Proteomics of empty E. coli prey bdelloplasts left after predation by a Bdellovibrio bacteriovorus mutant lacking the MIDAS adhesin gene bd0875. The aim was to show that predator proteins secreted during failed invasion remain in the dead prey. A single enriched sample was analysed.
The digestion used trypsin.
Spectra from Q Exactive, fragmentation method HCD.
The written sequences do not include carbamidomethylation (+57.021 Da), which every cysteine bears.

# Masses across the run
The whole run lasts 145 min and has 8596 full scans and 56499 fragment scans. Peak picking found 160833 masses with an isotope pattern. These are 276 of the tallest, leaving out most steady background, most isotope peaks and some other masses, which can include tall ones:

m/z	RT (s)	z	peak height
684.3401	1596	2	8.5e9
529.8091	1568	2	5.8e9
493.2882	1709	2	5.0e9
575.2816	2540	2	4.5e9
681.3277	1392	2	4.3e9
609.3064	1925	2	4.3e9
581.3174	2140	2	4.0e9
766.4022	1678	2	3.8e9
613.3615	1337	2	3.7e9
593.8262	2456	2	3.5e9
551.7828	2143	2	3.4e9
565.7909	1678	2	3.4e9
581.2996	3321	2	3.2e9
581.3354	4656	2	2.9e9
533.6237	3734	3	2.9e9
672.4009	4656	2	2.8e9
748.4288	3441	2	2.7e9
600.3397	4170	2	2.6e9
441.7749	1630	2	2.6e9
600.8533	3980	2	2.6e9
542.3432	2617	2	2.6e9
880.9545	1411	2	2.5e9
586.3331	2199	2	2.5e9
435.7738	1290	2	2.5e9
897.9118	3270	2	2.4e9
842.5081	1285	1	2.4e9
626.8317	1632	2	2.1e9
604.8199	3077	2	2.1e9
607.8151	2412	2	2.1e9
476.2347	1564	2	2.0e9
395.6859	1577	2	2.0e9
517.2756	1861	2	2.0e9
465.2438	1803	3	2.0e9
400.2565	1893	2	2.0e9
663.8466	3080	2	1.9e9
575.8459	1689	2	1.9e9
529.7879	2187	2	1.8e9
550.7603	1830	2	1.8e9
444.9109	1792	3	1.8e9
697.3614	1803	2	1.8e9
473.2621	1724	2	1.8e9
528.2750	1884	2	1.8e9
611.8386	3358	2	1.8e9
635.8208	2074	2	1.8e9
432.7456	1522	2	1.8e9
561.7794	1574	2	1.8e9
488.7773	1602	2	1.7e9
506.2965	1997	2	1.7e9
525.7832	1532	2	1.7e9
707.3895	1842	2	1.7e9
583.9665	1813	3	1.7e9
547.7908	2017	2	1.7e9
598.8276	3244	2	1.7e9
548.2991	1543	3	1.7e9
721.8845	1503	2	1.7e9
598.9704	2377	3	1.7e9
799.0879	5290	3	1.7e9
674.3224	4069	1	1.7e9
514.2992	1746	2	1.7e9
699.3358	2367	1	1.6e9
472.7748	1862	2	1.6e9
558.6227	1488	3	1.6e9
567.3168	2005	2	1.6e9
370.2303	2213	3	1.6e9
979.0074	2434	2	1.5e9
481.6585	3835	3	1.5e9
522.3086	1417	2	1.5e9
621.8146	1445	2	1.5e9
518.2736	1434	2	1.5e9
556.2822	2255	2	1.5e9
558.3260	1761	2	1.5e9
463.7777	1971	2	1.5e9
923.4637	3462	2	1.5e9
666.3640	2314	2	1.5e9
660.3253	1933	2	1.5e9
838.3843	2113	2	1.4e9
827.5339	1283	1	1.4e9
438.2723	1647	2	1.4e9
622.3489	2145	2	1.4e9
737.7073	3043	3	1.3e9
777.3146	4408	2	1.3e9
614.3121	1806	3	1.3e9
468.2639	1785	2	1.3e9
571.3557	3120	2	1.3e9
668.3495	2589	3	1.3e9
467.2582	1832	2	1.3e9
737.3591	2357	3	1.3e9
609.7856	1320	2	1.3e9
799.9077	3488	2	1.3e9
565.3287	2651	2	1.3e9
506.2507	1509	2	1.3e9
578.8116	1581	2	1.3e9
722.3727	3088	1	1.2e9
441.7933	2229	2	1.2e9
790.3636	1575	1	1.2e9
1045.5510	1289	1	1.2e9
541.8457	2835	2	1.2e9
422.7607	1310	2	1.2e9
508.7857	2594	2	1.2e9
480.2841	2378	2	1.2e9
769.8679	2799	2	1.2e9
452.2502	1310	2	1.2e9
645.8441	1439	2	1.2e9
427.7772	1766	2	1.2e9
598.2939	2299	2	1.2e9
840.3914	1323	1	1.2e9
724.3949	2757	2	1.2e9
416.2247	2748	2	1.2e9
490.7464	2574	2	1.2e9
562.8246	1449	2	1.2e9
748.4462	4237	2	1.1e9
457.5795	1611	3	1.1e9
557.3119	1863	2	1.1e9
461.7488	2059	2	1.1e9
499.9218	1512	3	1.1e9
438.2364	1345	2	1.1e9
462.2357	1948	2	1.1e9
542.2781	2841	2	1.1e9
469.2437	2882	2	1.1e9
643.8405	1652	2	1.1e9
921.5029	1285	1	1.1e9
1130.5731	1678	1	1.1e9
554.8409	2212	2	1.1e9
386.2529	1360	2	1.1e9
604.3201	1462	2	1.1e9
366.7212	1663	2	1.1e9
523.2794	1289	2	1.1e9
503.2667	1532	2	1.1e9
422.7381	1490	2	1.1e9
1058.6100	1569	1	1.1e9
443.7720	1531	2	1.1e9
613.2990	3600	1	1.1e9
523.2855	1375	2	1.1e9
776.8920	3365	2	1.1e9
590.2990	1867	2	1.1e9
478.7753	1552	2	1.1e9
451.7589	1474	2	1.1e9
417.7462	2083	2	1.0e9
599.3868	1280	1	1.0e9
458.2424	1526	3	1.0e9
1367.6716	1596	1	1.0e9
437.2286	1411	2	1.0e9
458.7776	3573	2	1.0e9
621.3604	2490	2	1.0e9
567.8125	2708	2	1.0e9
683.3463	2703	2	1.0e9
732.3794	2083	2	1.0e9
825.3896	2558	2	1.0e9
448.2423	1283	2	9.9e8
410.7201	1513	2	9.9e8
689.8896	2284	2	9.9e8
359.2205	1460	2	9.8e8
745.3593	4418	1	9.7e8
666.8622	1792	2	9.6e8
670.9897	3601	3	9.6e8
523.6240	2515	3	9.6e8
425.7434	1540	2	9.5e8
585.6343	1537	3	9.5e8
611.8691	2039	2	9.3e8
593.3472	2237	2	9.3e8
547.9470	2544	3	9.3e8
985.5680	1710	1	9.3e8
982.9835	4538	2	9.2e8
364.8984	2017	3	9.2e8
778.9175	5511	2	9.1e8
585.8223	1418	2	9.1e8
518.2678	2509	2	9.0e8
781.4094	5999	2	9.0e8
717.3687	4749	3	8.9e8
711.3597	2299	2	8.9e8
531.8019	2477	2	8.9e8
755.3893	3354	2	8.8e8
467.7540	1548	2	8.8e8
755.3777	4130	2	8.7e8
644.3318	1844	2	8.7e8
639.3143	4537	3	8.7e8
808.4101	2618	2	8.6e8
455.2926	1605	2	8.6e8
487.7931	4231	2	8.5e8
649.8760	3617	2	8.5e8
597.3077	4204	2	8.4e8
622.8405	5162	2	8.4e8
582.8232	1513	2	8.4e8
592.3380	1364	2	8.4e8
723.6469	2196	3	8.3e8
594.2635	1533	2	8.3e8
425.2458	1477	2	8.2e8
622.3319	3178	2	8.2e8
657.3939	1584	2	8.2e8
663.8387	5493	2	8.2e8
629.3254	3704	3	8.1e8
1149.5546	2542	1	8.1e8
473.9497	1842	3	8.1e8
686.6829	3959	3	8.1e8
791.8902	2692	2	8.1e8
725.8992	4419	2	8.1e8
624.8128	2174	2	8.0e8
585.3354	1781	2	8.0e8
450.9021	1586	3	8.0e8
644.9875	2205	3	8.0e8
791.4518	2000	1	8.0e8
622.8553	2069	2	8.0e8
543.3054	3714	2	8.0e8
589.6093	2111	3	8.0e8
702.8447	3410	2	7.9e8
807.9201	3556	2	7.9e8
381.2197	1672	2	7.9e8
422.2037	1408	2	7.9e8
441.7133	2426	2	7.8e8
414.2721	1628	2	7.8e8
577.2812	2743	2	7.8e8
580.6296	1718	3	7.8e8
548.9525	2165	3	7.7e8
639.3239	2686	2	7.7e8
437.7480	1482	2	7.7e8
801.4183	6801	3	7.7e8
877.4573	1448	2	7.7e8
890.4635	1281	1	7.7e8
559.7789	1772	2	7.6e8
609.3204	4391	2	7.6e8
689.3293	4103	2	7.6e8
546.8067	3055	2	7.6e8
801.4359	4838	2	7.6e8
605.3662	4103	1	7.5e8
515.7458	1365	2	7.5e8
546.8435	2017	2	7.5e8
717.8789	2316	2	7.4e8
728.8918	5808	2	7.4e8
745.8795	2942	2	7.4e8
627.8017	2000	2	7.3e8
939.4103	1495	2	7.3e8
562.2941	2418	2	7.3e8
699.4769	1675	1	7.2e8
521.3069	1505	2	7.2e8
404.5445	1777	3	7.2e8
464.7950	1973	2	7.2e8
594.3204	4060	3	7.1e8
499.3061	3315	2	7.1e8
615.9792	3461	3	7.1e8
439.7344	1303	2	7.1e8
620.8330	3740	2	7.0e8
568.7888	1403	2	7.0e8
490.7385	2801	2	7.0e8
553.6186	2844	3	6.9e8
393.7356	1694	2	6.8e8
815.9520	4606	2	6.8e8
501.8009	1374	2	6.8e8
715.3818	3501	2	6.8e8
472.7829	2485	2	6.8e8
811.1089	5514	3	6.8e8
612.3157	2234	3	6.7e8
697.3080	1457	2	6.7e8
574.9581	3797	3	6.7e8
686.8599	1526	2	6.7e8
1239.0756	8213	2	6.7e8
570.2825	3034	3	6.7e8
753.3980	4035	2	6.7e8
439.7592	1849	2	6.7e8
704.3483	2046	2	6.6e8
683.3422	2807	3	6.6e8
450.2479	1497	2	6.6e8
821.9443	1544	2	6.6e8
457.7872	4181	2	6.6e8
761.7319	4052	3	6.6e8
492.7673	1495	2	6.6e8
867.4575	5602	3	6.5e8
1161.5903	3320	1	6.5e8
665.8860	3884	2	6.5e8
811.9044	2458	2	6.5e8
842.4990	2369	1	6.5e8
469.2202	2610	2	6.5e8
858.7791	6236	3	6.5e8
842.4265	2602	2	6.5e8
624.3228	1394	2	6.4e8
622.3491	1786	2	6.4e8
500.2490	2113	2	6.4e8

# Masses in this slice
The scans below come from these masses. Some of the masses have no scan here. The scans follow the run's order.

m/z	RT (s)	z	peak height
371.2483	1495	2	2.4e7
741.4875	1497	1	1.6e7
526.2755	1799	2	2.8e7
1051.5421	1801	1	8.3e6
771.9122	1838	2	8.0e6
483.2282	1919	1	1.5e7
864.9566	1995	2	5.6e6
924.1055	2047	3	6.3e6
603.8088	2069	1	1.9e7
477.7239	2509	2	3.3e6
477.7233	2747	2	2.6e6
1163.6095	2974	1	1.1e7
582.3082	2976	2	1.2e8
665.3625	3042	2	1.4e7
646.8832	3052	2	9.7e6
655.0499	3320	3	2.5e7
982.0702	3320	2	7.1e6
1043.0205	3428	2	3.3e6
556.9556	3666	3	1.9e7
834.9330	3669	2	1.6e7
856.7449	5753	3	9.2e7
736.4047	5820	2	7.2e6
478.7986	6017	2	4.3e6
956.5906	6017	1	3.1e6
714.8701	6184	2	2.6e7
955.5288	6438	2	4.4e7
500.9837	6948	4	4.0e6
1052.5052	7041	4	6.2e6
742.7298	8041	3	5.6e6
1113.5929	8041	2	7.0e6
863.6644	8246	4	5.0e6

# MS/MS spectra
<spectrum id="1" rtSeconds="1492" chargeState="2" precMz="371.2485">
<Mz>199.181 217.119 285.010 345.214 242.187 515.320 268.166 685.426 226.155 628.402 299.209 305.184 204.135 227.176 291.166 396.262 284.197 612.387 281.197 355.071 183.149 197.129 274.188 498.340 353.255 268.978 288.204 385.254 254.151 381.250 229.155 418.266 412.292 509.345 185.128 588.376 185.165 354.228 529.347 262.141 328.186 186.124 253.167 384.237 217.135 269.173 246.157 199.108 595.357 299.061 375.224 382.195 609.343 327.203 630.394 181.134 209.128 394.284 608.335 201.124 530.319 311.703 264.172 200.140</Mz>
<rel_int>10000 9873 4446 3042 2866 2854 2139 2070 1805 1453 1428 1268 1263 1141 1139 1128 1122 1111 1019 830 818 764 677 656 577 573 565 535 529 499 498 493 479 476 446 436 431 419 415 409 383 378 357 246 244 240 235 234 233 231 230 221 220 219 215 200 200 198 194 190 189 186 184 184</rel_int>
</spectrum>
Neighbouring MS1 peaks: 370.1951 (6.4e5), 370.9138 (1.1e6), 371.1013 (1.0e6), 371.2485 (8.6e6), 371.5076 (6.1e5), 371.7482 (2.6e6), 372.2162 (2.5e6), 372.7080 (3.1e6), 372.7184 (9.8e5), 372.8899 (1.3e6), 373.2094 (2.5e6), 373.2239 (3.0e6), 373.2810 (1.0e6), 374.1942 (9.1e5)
What each peak is: 199.108 -> y2-H2O | 199.181 -> a2 | 217.119 -> y2 | 226.155 -> int. KP | 227.176 -> b2 | 242.187 -> int. LK | 284.197 -> b3 | 299.209 -> int. GLK | 327.203 -> y3-H2O | 328.186 -> y3-NH3 | 345.214 -> y3 | 396.262 -> int. GLKP | 412.292 -> int. LGLK | 515.320 -> y5 | 628.402 -> y6
Proposed sequence: ILGLKPT, probability 95%

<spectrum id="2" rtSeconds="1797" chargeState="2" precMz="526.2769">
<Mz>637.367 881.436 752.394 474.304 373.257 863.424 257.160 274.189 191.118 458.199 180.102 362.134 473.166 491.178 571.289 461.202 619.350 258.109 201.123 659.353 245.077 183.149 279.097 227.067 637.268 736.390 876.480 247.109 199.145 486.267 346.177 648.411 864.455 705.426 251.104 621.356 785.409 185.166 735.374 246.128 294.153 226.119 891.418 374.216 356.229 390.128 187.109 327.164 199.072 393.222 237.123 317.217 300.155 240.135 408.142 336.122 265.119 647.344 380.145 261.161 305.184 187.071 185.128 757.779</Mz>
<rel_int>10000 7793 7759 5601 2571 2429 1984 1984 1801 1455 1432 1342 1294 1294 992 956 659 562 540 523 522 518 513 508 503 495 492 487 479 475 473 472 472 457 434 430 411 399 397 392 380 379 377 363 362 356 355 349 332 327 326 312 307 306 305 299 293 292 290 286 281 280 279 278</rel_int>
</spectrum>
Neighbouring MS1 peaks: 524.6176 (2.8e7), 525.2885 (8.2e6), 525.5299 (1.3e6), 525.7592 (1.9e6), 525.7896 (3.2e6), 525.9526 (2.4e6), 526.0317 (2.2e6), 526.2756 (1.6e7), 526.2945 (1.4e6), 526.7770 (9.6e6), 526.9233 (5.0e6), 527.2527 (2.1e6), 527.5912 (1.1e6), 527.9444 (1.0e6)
What each peak is: 199.145 -> int. VV | 201.123 -> int. TV | 227.067 -> int. ED-H2O | 237.123 -> int. YT-CO | 245.077 -> int. ED | 247.109 -> int. YT-H2O | 251.104 -> int. DY-CO | 257.160 -> y2-NH3 | 265.119 -> int. YT | 274.189 -> y2 | 279.097 -> int. DY | 300.155 -> b3 | 356.229 -> y3-NH3 | 362.134 -> int. DYT-H2O | 373.257 -> y3 | 380.145 -> int. DYT | 390.128 -> int. EDY-H2O | 408.142 -> int. EDY | 474.304 -> y4 | 637.367 -> y5 | 735.374 -> y6-NH3 | 752.394 -> y6 | 863.424 -> y7-H2O | 881.436 -> y7
Proposed sequence: GLEDYTVVR, probability 99%

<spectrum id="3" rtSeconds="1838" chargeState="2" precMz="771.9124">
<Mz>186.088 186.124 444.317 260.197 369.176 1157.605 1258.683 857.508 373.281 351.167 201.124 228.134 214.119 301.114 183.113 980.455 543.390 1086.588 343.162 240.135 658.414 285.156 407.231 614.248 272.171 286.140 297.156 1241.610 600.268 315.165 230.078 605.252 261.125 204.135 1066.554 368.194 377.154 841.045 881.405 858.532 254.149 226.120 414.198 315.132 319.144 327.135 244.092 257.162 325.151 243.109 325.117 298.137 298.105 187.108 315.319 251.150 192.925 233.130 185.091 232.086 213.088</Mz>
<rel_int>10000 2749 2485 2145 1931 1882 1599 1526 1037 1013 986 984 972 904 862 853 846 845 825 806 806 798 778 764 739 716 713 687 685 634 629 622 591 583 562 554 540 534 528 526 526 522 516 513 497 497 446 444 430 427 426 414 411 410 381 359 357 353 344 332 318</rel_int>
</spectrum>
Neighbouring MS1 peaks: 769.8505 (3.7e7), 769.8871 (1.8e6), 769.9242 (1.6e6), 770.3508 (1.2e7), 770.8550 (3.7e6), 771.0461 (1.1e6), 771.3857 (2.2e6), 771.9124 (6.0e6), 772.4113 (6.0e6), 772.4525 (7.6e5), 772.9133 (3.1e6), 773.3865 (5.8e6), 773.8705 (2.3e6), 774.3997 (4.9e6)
What each peak is: 183.113 -> int. VT-H2O | 186.088 -> b2 | 186.124 -> int. NV-CO | 201.124 -> int. VT | 214.119 -> int. NV | 230.078 -> int. ND | 244.092 -> int. QD | 257.162 -> a3 | 260.197 -> y2 | 285.156 -> b3 | 286.140 -> int. DVA | 297.156 -> int. NVT-H2O | 301.114 -> int. AND | 315.132 -> int. DAQ | 315.165 -> int. NVT | 343.162 -> int. QDV | 368.194 -> b4-H2O | 369.176 -> b4-NH3 | 373.281 -> y3 | 414.198 -> int. AQDV | 444.317 -> y4 | 543.390 -> y5 | 658.414 -> y6 | 857.508 -> y8 | 1086.588 -> y10 | 1157.605 -> y11
Proposed sequence: ANVTANDAQDVALLK, probability 99%

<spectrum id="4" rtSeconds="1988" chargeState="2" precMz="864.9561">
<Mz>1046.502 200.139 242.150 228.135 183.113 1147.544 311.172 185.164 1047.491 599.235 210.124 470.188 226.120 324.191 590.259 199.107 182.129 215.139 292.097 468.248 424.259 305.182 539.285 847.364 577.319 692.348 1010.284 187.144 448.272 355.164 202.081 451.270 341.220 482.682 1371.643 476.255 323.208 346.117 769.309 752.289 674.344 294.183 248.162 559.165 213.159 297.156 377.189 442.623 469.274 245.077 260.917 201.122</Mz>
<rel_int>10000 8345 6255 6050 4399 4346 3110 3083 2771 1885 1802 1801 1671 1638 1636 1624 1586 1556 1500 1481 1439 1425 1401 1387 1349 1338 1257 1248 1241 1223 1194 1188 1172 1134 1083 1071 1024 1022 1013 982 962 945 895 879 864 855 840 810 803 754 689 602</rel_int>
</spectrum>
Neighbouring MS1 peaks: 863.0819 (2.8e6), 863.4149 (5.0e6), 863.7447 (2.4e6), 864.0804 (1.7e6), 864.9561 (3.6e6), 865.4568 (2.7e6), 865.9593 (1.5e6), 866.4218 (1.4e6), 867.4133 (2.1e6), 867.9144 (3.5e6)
What each peak is: 185.164 -> int. VI-CO | 187.144 -> int. LT-CO | 199.107 -> int. TP | 200.139 -> a2 | 210.124 -> b2-H2O | 213.159 -> int. VI | 215.139 -> int. LT | 226.120 -> int. PQ | 228.135 -> b2 | 242.150 -> int. IQ | 245.077 -> int. ED | 323.208 -> b3-H2O | 324.191 -> b3-NH3 | 341.220 -> b3 | 355.164 -> int. PQE | 448.272 -> y4 | 451.270 -> b4-H2O | 469.274 -> b4 | 470.188 -> int. PQED | 577.319 -> y5 | 599.235 -> int. PQEDE | 674.344 -> y6-H2O | 692.348 -> y6 | 1046.502 -> y9 | 1147.544 -> y10 | 1371.643 -> y12-NH3
Proposed sequence: QVIQLTPQEDESTLK, probability 99%

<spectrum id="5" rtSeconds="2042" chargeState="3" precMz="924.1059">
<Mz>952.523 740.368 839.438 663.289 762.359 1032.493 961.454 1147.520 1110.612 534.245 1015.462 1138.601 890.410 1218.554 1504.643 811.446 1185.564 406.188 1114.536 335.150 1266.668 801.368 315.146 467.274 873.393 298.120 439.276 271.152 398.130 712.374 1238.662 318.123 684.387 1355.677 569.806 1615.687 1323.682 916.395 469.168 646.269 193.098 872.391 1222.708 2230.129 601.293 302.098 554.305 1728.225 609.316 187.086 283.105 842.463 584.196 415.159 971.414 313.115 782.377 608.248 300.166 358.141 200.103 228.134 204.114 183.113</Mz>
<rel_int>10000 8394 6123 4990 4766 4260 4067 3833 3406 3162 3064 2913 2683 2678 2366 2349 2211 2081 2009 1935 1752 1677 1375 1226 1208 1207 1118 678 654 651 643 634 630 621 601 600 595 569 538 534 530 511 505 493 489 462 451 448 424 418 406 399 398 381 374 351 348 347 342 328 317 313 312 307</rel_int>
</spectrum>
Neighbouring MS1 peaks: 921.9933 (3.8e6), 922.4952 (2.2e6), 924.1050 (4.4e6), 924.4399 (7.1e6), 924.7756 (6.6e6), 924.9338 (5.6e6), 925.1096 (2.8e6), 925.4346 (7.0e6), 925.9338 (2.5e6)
What each peak is: 200.103 -> int. AQ | 228.134 -> int. QV | 271.152 -> b2 | 302.098 -> int. DAD | 315.146 -> int. WQ | 318.123 -> y2-NH3 | 335.150 -> y2 | 406.188 -> y3 | 415.159 -> int. QGND | 439.276 -> a4 | 467.274 -> b4 | 534.245 -> y4 | 554.305 -> b5 | 569.806 -> b10++ | 663.289 -> y5 | 712.374 -> a7 | 740.368 -> b7 | 762.359 -> y6 | 811.446 -> a8 | 839.438 -> b8 | 873.393 -> y7-NH3 | 890.410 -> y7 | 952.523 -> b9 | 961.454 -> y8 | 1015.462 -> y9-NH3 | 1032.493 -> y9 | 1110.612 -> a10 | 1138.601 -> b10 | 1147.520 -> y10 | 1218.554 -> y11 | 1238.662 -> a11 | 1266.668 -> b11 | 1323.682 -> b12 | 1504.643 -> y14 | 1615.687 -> y15-NH3
Proposed sequence: RNPVSGEVLWQGNDADAAQVEQACR, probability 99%
Likely co-fragmented peptide: GYDSAGLAVVDAEGHMTR (2+), giving 801.368 -> y7 | 916.395 -> y8 | 1114.536 -> y10 | 1185.564 -> y11 | 1355.677 -> y13

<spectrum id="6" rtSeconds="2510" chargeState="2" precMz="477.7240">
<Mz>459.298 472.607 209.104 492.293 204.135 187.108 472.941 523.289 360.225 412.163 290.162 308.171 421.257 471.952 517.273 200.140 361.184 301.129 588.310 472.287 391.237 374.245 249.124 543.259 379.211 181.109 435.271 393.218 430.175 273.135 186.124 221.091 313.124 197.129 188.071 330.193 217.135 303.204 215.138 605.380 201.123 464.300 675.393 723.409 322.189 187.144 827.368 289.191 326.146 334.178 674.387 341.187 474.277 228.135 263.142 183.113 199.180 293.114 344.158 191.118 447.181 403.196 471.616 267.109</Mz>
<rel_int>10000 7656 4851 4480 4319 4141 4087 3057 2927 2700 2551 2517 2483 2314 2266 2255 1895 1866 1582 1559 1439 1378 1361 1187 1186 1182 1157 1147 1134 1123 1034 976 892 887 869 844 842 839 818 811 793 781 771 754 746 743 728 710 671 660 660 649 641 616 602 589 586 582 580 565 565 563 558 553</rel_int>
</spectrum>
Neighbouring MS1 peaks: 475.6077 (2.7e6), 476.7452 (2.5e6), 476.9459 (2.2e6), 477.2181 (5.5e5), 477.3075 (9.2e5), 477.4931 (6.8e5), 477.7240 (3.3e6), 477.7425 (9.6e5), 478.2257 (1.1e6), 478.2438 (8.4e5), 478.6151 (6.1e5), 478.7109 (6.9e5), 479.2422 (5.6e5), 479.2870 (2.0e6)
What each peak is: 249.124 -> y2-CH4SO | 273.135 -> a2 | 301.129 -> b2 | 313.124 -> y2 | 412.163 -> b3-H2O | 430.175 -> b3 | 543.259 -> b4
Proposed sequence: HYEIVFM[+15.9949], probability 40%; alternatively other, probability 60%

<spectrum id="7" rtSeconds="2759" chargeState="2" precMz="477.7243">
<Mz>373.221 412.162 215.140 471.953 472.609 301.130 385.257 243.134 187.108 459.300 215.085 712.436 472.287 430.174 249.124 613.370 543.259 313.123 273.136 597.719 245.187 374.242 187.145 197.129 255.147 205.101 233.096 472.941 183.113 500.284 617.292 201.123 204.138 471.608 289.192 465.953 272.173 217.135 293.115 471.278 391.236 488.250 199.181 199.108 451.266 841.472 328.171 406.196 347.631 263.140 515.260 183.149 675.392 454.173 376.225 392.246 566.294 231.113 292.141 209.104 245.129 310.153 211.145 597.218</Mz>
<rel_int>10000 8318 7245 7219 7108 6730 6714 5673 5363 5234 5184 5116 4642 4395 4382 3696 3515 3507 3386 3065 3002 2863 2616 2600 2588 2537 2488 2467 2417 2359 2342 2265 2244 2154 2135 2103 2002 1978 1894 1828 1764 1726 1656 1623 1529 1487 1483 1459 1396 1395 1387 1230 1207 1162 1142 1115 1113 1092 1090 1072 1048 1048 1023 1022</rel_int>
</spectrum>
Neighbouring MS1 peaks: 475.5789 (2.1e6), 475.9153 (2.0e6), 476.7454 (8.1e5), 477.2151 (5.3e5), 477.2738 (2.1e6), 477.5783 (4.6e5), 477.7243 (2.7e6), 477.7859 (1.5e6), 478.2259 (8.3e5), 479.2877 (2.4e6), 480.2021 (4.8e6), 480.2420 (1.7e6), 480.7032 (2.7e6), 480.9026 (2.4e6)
What each peak is: 249.124 -> y2-CH4SO | 273.136 -> a2 | 301.130 -> b2 | 313.123 -> y2 | 412.162 -> b3-H2O | 430.174 -> b3 | 515.260 -> a4 | 543.259 -> b4
Proposed sequence: HYEIVFM[+15.9949], probability 95%

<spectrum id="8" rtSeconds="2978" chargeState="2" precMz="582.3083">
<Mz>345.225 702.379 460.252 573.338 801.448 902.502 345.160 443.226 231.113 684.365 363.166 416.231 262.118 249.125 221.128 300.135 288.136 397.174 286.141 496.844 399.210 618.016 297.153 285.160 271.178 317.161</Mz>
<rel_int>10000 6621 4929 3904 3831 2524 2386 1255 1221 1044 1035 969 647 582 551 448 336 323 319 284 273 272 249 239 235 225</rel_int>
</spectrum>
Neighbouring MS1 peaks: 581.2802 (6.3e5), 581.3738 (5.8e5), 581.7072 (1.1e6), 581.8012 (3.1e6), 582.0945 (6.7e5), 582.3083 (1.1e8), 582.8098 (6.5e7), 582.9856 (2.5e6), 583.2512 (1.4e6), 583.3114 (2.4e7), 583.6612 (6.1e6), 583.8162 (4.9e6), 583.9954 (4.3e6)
What each peak is: 221.128 -> int. FT-CO | 231.113 -> int. FT-H2O | 249.125 -> int. FT | 262.118 -> b3 | 271.178 -> y2-NH3 | 286.141 -> int. LN[+0.9840]G | 345.160 -> b4-H2O | 345.225 -> y3 | 363.166 -> b4 | 443.226 -> y4-NH3 | 460.252 -> y4 | 573.338 -> y5 | 684.365 -> y6-H2O | 702.379 -> y6 | 801.448 -> y7 | 902.502 -> y8
Proposed sequence: GGFTVELN[+0.9840]GIR, probability 99%

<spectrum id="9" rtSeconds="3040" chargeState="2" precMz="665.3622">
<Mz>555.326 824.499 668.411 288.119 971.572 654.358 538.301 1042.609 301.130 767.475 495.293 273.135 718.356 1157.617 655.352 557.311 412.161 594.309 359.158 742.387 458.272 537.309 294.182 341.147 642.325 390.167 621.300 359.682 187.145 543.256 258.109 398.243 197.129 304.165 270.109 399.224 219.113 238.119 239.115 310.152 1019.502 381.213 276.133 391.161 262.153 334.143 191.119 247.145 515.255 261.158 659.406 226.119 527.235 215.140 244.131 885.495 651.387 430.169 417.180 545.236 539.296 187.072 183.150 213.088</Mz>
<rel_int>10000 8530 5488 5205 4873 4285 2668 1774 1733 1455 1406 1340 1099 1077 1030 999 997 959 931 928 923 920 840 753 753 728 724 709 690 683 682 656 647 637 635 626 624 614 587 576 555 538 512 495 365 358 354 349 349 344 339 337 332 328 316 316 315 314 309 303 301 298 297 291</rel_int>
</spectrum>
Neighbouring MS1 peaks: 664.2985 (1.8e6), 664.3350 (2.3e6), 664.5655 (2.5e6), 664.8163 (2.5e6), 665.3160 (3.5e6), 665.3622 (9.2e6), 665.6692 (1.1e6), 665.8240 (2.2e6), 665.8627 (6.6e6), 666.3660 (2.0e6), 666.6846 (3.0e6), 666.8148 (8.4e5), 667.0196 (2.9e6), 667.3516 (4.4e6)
What each peak is: 187.072 -> int. AD | 191.119 -> int. AF-CO | 197.129 -> int. PV | 219.113 -> int. AF | 258.109 -> int. ADA | 262.153 -> y2 | 270.109 -> b3-H2O | 276.133 -> int. AFG | 288.119 -> b3 | 294.182 -> int. PPV | 304.165 -> int. FGV | 334.143 -> int. DAF | 341.147 -> b4-H2O | 359.158 -> b4 | 381.213 -> int. PPVS | 391.161 -> int. DAFG | 458.272 -> y4 | 537.309 -> y5-H2O | 538.301 -> y5-NH3 | 545.236 -> b6-H2O | 555.326 -> y5 | 651.387 -> y6-NH3 | 668.411 -> y6 | 767.475 -> y7 | 824.499 -> y8 | 971.572 -> y9 | 1042.609 -> y10 | 1157.617 -> y11
Proposed sequence: TADAFGVLPPVSR, probability 99%

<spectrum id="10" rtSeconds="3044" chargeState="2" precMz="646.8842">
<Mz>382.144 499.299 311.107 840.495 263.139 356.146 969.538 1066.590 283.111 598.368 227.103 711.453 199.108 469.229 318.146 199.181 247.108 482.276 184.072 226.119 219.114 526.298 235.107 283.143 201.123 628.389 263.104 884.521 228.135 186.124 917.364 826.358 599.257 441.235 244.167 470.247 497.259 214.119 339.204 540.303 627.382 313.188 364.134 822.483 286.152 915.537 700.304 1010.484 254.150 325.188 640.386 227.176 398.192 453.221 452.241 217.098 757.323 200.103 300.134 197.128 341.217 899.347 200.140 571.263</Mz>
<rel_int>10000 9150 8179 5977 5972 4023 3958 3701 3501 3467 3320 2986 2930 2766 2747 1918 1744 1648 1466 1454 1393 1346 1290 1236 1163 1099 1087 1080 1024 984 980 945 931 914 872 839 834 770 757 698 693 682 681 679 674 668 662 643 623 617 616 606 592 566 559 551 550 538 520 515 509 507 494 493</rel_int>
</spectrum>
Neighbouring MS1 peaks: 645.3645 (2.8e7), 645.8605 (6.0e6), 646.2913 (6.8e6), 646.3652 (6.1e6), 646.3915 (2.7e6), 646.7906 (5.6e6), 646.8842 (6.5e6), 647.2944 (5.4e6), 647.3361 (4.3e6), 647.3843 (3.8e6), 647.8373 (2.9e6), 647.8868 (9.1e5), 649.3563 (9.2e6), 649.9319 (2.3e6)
What each peak is: 199.181 -> a2 | 227.176 -> b2 | 286.152 -> y2-NH3 | 325.188 -> int. PVQ | 356.146 -> int. PEE | 469.229 -> int. IPEE | 482.276 -> y4-NH3 | 499.299 -> y4 | 598.368 -> y5 | 711.453 -> y6 | 822.483 -> y7-H2O | 840.495 -> y7 | 969.538 -> y8 | 1066.590 -> y9
Proposed sequence: LIPEELVPVQR, probability 99%

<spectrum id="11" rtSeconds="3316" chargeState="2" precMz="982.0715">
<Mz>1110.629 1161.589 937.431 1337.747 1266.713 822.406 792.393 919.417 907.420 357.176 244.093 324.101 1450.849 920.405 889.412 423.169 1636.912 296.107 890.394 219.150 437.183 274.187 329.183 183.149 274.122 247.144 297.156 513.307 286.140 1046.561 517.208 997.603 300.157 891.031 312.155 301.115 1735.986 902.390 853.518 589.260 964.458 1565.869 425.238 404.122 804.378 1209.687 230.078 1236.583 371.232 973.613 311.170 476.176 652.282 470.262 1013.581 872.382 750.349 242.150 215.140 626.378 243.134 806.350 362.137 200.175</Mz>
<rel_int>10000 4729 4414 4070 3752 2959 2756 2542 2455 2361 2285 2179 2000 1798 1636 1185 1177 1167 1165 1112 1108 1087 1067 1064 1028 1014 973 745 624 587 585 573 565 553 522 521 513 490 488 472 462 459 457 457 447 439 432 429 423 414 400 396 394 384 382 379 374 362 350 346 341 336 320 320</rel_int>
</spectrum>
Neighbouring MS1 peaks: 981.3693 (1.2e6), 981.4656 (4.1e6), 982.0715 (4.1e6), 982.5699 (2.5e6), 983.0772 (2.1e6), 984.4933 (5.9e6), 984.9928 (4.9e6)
What each peak is: 200.175 -> a2 | 242.150 -> int. IAG | 274.187 -> y2 | 286.140 -> int. VAD | 297.156 -> int. PAQ | 300.157 -> int. ADI | 357.176 -> int. DIAG | 513.307 -> b5 | 626.378 -> b6 | 853.518 -> b9 | 1013.581 -> y9 | 1110.629 -> y10 | 1209.687 -> y11 | 1266.713 -> y12 | 1337.747 -> y13 | 1450.849 -> y14 | 1565.869 -> y15 | 1636.912 -> y16 | 1735.986 -> y17
Proposed sequence: KVVADIAGVPAQINIAEVR, probability 99%

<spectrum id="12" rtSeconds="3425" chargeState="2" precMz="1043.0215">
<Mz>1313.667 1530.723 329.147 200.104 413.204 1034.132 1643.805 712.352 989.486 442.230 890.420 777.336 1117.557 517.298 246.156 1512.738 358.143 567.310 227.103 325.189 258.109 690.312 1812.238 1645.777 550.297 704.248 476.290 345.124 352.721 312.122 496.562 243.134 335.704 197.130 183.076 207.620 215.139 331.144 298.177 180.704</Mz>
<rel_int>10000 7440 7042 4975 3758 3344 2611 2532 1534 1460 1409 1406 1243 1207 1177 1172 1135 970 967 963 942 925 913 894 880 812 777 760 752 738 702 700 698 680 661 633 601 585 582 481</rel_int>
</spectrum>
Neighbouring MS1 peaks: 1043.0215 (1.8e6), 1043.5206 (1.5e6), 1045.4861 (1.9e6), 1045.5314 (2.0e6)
What each peak is: 183.076 -> b2-NH3 | 197.130 -> int. PV | 200.104 -> b2 | 215.139 -> int. EI-CO | 243.134 -> int. EI | 246.156 -> y2 | 258.109 -> int. QE | 312.122 -> b3-NH3 | 325.189 -> int. PVQ | 329.147 -> b3 | 331.144 -> int. LGC | 442.230 -> b4 | 690.312 -> y6 | 777.336 -> y7 | 890.420 -> y8 | 989.486 -> y9 | 1117.557 -> y10 | 1313.667 -> y12 | 1530.723 -> y14 | 1643.805 -> y15
Proposed sequence: AQEILGCPVQVISGEEEAR, probability 99%

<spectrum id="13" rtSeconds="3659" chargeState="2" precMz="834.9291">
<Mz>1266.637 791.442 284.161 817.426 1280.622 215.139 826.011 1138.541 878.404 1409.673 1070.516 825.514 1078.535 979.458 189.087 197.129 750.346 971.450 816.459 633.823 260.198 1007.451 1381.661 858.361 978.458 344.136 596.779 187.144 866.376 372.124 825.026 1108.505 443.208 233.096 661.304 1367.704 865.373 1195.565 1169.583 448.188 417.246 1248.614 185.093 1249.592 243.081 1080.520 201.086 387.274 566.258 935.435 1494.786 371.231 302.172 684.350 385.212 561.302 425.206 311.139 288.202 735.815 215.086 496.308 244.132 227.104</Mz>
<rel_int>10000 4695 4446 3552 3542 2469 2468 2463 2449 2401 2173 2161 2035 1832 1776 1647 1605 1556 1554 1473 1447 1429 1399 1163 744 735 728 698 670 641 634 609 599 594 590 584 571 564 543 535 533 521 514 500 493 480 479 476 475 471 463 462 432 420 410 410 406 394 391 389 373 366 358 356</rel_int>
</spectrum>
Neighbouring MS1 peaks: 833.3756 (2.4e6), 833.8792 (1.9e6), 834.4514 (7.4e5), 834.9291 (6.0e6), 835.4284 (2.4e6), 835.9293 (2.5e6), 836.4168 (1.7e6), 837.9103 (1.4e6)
What each peak is: 187.144 -> int. TL-CO | 189.087 -> b2 | 197.129 -> int. PV | 215.139 -> int. TL | 260.198 -> y2 | 284.161 -> b3-H2O | 302.172 -> b3 | 371.231 -> y3-H2O | 385.212 -> b4-H2O | 633.823 -> y11++ | 684.350 -> y12++ | 858.361 -> y7 | 971.450 -> y8 | 1070.516 -> y9 | 1169.583 -> y10 | 1248.614 -> y11-H2O | 1266.637 -> y11 | 1280.622 -> b12 | 1367.704 -> y12 | 1381.661 -> a13 | 1409.673 -> b13
Proposed sequence: STLTPVVISNMDEIK and a sodium ion in place of a proton (+21.982 Da), position not fixed by the fragments, probability 90%

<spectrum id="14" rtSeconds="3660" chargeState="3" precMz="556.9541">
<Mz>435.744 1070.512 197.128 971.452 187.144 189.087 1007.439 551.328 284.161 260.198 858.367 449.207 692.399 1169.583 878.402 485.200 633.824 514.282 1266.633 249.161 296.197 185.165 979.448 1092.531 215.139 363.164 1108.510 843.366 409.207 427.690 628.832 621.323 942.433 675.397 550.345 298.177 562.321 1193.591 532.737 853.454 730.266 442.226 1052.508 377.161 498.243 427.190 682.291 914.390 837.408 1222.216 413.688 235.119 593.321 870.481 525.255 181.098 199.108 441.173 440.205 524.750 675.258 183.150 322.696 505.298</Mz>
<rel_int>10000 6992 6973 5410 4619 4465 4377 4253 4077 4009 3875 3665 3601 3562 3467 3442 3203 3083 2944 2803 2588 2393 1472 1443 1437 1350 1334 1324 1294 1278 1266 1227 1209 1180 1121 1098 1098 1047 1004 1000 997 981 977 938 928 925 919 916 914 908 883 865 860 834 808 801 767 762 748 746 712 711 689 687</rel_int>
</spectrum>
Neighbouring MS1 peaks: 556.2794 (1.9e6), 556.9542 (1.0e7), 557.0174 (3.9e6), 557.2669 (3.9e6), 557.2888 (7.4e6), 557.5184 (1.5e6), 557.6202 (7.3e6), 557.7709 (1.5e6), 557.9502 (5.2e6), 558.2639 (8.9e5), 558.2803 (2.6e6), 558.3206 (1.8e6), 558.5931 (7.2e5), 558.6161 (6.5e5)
The same neutral mass as scan 13, at another charge and at about the same time. Shared peaks include scan 13's b2, y2, y7, y8, y9, y10, y11 and y11++.
What each peak is: 189.087 -> b2 | 260.198 -> y2 | 284.161 -> b3-H2O | 296.197 -> int. PVV | 298.177 -> int. TPV | 377.161 -> y6-H2O++ | 633.824 -> y11++ | 858.367 -> y7 | 971.452 -> y8 | 1052.508 -> y9-H2O | 1070.512 -> y9 | 1169.583 -> y10 | 1266.633 -> y11
Proposed sequence: STLTPVVISNMDEIK and a sodium ion in place of a proton (+21.982 Da), position not fixed by the fragments, probability 90%

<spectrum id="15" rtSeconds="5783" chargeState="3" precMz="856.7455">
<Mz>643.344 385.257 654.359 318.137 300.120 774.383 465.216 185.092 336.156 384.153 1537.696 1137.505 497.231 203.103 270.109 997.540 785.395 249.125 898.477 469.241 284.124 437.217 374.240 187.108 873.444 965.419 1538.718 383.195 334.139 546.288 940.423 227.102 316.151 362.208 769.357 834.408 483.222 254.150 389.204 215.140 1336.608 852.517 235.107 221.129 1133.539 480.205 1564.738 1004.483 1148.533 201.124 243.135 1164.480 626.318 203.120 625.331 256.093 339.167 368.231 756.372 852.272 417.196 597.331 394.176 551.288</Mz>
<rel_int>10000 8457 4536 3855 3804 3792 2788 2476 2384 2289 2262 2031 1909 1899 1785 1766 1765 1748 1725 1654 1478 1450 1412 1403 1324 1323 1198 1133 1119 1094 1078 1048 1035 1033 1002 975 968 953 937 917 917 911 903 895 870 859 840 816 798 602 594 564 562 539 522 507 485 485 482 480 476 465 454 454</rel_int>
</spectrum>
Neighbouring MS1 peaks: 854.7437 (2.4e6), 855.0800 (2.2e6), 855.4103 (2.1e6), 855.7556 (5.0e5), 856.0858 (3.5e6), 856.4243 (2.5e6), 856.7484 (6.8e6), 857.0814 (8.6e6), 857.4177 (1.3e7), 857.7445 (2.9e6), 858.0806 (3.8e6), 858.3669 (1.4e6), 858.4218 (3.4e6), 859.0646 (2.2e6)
What each peak is: 185.092 -> b2-H2O | 203.103 -> b2 | 270.109 -> int. PGD | 300.120 -> b3-H2O | 316.151 -> int. TDV | 374.240 -> y3 | 384.153 -> int. PGDN | 389.204 -> a4 | 417.196 -> b4 | 546.288 -> y5 | 625.331 -> y6-H2O | 626.318 -> y6-NH3 | 643.344 -> y6 | 756.372 -> y7-H2O | 769.357 -> y14++ | 774.383 -> y7 | 873.444 -> y8 | 1004.483 -> y9 | 1133.539 -> y10 | 1336.608 -> b13 | 1537.696 -> y14 | 1564.738 -> b15
Proposed sequence: TTDVTGTIELPEGVEMVMPGDNIK and a sodium ion in place of a proton (+21.982 Da), position not fixed by the fragments, probability 40%; alternatively other, probability 60%

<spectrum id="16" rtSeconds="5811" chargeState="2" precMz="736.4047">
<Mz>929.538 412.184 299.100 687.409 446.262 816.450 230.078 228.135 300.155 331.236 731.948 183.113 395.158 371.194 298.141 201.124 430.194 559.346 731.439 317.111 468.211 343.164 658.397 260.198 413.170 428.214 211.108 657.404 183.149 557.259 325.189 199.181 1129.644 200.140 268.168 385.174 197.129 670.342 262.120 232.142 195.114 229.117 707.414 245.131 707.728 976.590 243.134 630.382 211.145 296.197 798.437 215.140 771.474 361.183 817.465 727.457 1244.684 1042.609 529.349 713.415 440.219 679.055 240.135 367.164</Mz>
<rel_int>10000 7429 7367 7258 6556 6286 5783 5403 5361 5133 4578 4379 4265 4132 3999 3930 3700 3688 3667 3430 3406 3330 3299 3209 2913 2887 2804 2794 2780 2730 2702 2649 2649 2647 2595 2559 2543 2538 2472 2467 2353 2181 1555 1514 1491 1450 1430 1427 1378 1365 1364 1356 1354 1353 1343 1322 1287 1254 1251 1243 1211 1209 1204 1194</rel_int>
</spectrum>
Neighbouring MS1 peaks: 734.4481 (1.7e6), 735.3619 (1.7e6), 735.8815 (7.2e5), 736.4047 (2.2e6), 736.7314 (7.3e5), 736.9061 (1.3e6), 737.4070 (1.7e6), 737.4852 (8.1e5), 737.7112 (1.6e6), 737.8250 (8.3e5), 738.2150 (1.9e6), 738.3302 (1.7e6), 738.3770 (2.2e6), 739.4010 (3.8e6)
What each peak is: 200.140 -> a2 | 211.108 -> b2-NH3 | 228.135 -> b2 | 260.198 -> y2 | 299.100 -> int. NDS-H2O | 300.155 -> int. LEG | 317.111 -> int. NDS | 331.236 -> y3 | 343.164 -> b3 | 371.194 -> int. LEGA | 412.184 -> b4-H2O | 413.170 -> b4-NH3 | 430.194 -> b4 | 446.262 -> y4 | 559.346 -> y5 | 630.382 -> y6 | 687.409 -> y7 | 798.437 -> y8-H2O | 816.450 -> y8 | 929.538 -> y9 | 1042.609 -> y10 | 1129.644 -> y11 | 1244.684 -> y12
Proposed sequence: INDSLLEGAIDALK, probability 99%

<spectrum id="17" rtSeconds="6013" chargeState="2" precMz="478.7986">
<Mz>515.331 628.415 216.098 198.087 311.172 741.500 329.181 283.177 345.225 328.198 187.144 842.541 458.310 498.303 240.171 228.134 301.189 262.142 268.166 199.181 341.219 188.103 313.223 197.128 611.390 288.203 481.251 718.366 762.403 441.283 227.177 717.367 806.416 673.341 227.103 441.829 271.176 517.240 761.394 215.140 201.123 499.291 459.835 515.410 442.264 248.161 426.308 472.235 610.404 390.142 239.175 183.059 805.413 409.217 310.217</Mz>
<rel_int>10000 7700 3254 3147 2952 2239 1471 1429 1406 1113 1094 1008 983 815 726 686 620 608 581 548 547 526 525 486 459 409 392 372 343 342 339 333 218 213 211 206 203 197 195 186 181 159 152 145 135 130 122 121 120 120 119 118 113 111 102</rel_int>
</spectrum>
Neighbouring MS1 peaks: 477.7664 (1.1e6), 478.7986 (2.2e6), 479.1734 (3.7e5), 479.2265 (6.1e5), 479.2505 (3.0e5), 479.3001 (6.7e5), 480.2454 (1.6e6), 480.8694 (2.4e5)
What each peak is: 188.103 -> a2 | 198.087 -> b2-H2O | 199.181 -> int. LL-CO | 201.123 -> int. SL | 216.098 -> b2 | 227.177 -> int. LL | 301.189 -> a3 | 311.172 -> b3-H2O | 329.181 -> b3 | 341.219 -> int. QLV | 442.264 -> b4 | 498.303 -> y4-NH3 | 515.331 -> y4 | 611.390 -> y5-NH3 | 628.415 -> y5 | 741.500 -> y6
Proposed sequence: QSLLQLVR, probability 85%; alternatively other, probability 15%

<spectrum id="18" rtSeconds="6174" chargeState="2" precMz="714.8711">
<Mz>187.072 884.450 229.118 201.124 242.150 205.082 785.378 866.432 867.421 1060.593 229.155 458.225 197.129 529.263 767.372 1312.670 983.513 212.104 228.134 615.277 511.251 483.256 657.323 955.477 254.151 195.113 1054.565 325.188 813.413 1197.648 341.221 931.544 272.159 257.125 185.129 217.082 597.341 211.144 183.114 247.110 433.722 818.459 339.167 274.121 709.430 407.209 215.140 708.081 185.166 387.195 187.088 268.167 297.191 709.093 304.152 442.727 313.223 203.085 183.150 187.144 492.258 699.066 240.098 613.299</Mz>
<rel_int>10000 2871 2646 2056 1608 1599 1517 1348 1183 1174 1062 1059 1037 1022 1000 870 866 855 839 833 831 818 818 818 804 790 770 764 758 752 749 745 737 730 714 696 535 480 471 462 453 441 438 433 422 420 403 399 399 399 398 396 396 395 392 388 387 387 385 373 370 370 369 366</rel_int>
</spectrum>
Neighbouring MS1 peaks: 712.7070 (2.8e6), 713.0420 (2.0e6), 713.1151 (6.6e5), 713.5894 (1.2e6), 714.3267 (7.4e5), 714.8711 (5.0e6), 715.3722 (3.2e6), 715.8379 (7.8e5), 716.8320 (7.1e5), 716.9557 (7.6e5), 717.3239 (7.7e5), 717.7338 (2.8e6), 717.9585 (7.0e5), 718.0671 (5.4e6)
What each peak is: 187.072 -> y2-H2O | 187.144 -> int. LT-CO | 197.129 -> int. LT-H2O | 201.124 -> int. VE-CO | 205.082 -> y2 | 215.140 -> int. LT | 217.082 -> int. TD | 228.134 -> int. QV | 229.118 -> int. VE | 242.150 -> int. VAA | 254.151 -> b3-H2O | 257.125 -> int. QQ | 272.159 -> b3 | 304.152 -> y3 | 341.221 -> int. VVAA | 458.225 -> b5 | 511.251 -> b6-H2O | 529.263 -> b6 | 657.323 -> b7 | 767.372 -> b8-H2O | 785.378 -> b8 | 866.432 -> b9-H2O | 867.421 -> b9-NH3 | 884.450 -> b9 | 983.513 -> b10 | 1054.565 -> b11
Proposed sequence: GLTDAAQQVVAAVEG, probability 99%

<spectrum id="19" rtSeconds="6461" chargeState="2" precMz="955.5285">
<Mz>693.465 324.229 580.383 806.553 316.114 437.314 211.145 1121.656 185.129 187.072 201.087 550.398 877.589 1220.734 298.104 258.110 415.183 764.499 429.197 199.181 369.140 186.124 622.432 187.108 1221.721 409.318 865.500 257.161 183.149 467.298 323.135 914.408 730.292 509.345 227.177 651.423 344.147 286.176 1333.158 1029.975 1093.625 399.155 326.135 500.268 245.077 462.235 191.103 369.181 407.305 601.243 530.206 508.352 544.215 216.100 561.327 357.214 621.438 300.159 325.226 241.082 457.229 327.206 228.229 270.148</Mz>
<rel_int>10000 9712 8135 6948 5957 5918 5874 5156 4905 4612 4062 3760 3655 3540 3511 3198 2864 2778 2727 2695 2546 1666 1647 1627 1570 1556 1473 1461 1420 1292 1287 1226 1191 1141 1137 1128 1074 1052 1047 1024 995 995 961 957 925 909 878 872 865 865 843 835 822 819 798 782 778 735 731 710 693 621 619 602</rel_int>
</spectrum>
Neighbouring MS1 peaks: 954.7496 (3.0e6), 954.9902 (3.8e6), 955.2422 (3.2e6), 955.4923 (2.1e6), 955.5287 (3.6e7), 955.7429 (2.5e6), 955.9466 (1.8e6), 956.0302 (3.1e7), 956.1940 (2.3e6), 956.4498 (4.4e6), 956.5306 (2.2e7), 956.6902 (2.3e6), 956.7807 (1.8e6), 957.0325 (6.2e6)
What each peak is: 191.103 -> y2 | 257.161 -> b3 | 258.110 -> int. GEA | 286.176 -> y3-H2O | 298.104 -> int. AED-H2O | 316.114 -> int. AED | 324.229 -> int. PLL | 326.135 -> int. EDV-H2O | 344.147 -> int. EDV | 357.214 -> y4-H2O | 415.183 -> int. AEDV | 429.197 -> int. IAED | 437.314 -> int. PLLI | 467.298 -> b5 | 550.398 -> int. PLLII | 561.327 -> b11++ | 580.383 -> b6 | 621.438 -> int. PLLIIA | 693.465 -> b7 | 806.553 -> b8 | 877.589 -> b9 | 1121.656 -> b11 | 1220.734 -> b12
Proposed sequence: AGKPLLIIAEDVEGEALAT, probability 99%

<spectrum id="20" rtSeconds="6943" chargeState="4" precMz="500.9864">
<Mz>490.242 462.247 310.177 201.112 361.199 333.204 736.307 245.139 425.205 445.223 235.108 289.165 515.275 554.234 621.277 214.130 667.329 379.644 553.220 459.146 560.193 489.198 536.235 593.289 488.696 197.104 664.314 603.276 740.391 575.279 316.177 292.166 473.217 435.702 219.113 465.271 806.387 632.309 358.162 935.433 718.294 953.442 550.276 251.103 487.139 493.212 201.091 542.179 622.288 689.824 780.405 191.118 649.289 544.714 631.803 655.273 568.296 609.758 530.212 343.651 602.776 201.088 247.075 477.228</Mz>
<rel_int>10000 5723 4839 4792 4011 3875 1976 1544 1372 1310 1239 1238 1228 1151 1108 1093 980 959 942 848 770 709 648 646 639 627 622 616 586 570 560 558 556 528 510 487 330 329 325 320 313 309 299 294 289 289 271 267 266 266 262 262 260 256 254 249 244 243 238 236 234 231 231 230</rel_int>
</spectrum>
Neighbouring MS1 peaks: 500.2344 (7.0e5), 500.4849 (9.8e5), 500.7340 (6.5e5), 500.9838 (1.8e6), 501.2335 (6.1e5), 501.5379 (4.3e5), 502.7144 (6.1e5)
What each peak is: no ion series assigned
Proposed sequence: no confident match

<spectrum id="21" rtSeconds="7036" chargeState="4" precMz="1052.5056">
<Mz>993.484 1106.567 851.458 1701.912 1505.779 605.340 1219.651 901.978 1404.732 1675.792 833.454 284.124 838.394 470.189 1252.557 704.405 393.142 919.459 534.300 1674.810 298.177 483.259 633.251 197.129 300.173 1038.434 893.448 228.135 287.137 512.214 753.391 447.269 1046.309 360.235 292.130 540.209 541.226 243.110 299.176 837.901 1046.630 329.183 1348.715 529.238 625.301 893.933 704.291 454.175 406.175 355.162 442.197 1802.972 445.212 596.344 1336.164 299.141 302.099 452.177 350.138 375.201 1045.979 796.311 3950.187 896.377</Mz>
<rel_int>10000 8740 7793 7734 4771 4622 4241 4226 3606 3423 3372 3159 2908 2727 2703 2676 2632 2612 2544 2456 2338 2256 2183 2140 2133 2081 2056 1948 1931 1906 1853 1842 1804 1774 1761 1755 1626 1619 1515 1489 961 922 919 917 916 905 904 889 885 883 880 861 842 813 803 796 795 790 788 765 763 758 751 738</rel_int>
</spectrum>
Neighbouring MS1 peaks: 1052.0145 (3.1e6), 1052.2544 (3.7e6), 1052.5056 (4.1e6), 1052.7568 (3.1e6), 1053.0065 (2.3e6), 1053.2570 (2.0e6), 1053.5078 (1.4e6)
What each peak is: 197.129 -> int. PV | 228.135 -> int. NL | 243.110 -> int. QN | 284.124 -> int. PAD | 287.137 -> int. TGQ | 292.130 -> int. YQ | 298.177 -> int. TPV | 302.099 -> int. DGE | 329.183 -> int. NLT | 350.138 -> int. GEY | 355.162 -> int. APAD | 360.235 -> y3 | 375.201 -> int. NFI | 393.142 -> b3 | 406.175 -> int. YQN | 447.269 -> y4 | 470.189 -> int. PADGE | 483.259 -> int. PVTGQ | 512.214 -> a4 | 534.300 -> y5 | 540.209 -> b4 | 596.344 -> int. PVTGQL | 605.340 -> y6 | 633.251 -> int. PADGEY | 704.405 -> y7 | 753.391 -> y14++ | 833.454 -> y8 | 851.458 -> y16++ | 896.377 -> b8 | 901.978 -> y17++ | 993.484 -> y9 | 1106.567 -> y10 | 1219.651 -> y11 | 1252.557 -> b11 | 1404.732 -> y13 | 1505.779 -> y14 | 1701.912 -> y16 | 1802.972 -> y17
Proposed sequence: YDNFIGGEWVAPADGEYYQNLTPVTGQLLCEVASSGKR isolated at M+2, probability 50%; alternatively YDNFIGGEWVAPADGEYYQN[+0.9840]LTPVTGQLLCEVASSGKR isolated at M+1, probability 30%; alternatively YDNFIGGEWVAPADGEYYQ[+0.9840]NLTPVTGQLLCEVASSGKR isolated at M+1, probability 10%
Deamidation and a 13C precursor both add about 1 Da.

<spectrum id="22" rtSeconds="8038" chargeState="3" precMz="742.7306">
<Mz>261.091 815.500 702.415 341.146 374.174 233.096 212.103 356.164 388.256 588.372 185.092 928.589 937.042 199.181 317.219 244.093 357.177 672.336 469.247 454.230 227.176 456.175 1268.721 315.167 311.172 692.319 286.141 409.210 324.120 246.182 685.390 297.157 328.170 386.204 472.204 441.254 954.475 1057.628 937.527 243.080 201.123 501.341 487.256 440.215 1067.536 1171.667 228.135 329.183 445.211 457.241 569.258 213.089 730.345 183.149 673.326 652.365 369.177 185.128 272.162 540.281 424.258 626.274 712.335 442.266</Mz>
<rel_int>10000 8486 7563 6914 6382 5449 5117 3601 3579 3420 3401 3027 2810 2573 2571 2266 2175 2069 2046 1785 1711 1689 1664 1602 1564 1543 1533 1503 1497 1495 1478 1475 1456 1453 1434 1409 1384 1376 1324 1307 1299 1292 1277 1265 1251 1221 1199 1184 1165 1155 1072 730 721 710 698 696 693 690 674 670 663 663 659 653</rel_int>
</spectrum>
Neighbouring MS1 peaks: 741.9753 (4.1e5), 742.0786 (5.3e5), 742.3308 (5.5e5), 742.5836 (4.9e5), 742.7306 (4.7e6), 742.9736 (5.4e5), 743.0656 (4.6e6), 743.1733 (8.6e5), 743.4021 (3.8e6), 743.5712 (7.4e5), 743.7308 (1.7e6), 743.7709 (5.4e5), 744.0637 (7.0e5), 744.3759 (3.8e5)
What each peak is: 185.092 -> int. DP-CO | 185.128 -> int. IA | 199.181 -> int. LI-CO | 201.123 -> int. SL | 212.103 -> int. PN | 213.089 -> int. DP | 227.176 -> int. LI | 228.135 -> int. LN | 233.096 -> a2 | 243.080 -> b2-H2O | 244.093 -> int. NE | 246.182 -> y2 | 261.091 -> b2 | 272.162 -> int. SLA | 286.141 -> int. DGI | 297.157 -> int. LNS-H2O | 315.167 -> int. LNS | 317.219 -> y3 | 341.146 -> int. PNE | 356.164 -> b3-H2O | 357.177 -> int. NEL | 374.174 -> b3 | 386.204 -> int. NSLA | 388.256 -> y4 | 440.215 -> int. IDPN | 454.230 -> int. PNEL | 456.175 -> int. DPNE | 469.247 -> b4-H2O | 487.256 -> b4 | 501.341 -> y5 | 540.281 -> b5-H2O | 588.372 -> y6 | 673.326 -> b6 | 685.390 -> y7-NH3 | 702.415 -> y7 | 712.335 -> b7-H2O | 730.345 -> b7 | 815.500 -> y8 | 928.589 -> y9 | 1057.628 -> y10 | 1171.667 -> y11 | 1268.721 -> y12
Proposed sequence: EMLIADGIDPNELLNSLAAVK, probability 99%

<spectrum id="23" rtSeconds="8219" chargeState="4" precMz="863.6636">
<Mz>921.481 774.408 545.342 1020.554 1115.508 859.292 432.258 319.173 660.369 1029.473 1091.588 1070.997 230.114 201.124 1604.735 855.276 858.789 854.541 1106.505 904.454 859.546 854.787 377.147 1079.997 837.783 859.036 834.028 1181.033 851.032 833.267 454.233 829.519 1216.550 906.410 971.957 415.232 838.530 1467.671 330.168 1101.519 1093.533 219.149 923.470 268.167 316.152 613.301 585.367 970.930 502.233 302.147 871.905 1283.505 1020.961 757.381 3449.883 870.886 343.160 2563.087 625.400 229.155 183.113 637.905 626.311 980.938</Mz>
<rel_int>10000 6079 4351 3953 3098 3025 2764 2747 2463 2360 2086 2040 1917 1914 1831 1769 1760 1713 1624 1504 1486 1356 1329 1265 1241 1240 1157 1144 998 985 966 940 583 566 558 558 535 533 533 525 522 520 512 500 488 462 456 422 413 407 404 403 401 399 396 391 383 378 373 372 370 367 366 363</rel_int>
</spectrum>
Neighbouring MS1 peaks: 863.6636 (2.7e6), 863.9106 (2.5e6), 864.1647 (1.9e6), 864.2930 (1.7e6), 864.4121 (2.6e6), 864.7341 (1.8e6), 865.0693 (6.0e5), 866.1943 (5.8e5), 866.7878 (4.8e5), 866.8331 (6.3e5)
What each peak is: 183.113 -> b2-H2O | 201.124 -> b2 | 268.167 -> int. PGL | 302.147 -> y3-NH3 | 319.173 -> y3 | 330.168 -> b3 | 343.160 -> int. NDI | 377.147 -> int. FND | 415.232 -> y4-NH3 | 432.258 -> y4 | 454.233 -> int. PGLAD | 545.342 -> y5 | 660.369 -> y6 | 757.381 -> y7-NH3 | 774.408 -> y7 | 870.886 -> b17-H2O++ | 904.454 -> y8-NH3 | 921.481 -> y8 | 971.957 -> b19++ | 1020.554 -> y9 | 1020.961 -> b20-NH3++ | 1029.473 -> b20++ | 1070.997 -> b21-H2O++ | 1079.997 -> b21++ | 1091.588 -> y10 | 1106.505 -> b22-H2O++ | 1115.508 -> b22++ | 1181.033 -> b23++ | 1216.550 -> b24++
Proposed sequence: SLEANN[+0.9840]GHDGTWIAHPGLADTAMAVFNDILGSR, probability 80%; alternatively SLEAN[+0.9840]NGHDGTWIAHPGLADTAMAVFNDILGSR, probability 15%
The doubt is over which residue is modified.

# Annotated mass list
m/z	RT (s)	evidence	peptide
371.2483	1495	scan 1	ILGLKPT
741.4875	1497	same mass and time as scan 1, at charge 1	ILGLKPT
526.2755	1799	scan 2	GLEDYTVVR
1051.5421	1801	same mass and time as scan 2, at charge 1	GLEDYTVVR
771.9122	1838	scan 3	ANVTANDAQDVALLK
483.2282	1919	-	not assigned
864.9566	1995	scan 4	QVIQLTPQEDESTLK
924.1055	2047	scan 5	RNPVSGEVLWQGNDADAAQVEQACR
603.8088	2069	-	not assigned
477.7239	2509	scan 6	HYEIVFM[+15.9949] (only a guess)
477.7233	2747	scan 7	HYEIVFM[+15.9949]
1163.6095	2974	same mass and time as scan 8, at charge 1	GGFTVELN[+0.9840]GIR
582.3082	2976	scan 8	GGFTVELN[+0.9840]GIR
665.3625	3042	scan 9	TADAFGVLPPVSR
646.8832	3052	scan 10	LIPEELVPVQR
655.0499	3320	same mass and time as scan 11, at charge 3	KVVADIAGVPAQINIAEVR
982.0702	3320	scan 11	KVVADIAGVPAQINIAEVR
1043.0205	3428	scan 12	AQEILGCPVQVISGEEEAR
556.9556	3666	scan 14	STLTPVVISNMDEIK + a sodium ion in place of a proton (+21.982 Da) (site open)
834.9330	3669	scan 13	STLTPVVISNMDEIK + a sodium ion in place of a proton (+21.982 Da) (site open)
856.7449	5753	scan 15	TTDVTGTIELPEGVEMVMPGDNIK with a sodium ion in place of a proton (+21.982 Da) (unlocalised) (only a guess)
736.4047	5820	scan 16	INDSLLEGAIDALK
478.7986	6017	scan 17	QSLLQLVR
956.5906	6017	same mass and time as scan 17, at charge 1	QSLLQLVR
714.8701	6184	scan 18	GLTDAAQQVVAAVEG
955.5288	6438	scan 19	AGKPLLIIAEDVEGEALAT
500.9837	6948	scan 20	not assigned
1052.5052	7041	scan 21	YDNFIGGEWVAPADGEYYQNLTPVTGQLLCEVASSGKR isolated at M+2 (uncertain)
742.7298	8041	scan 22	EMLIADGIDPNELLNSLAAVK
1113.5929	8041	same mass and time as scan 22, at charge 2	EMLIADGIDPNELLNSLAAVK
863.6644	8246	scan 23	SLEANN[+0.9840]GHDGTWIAHPGLADTAMAVFNDILGSR (site uncertain)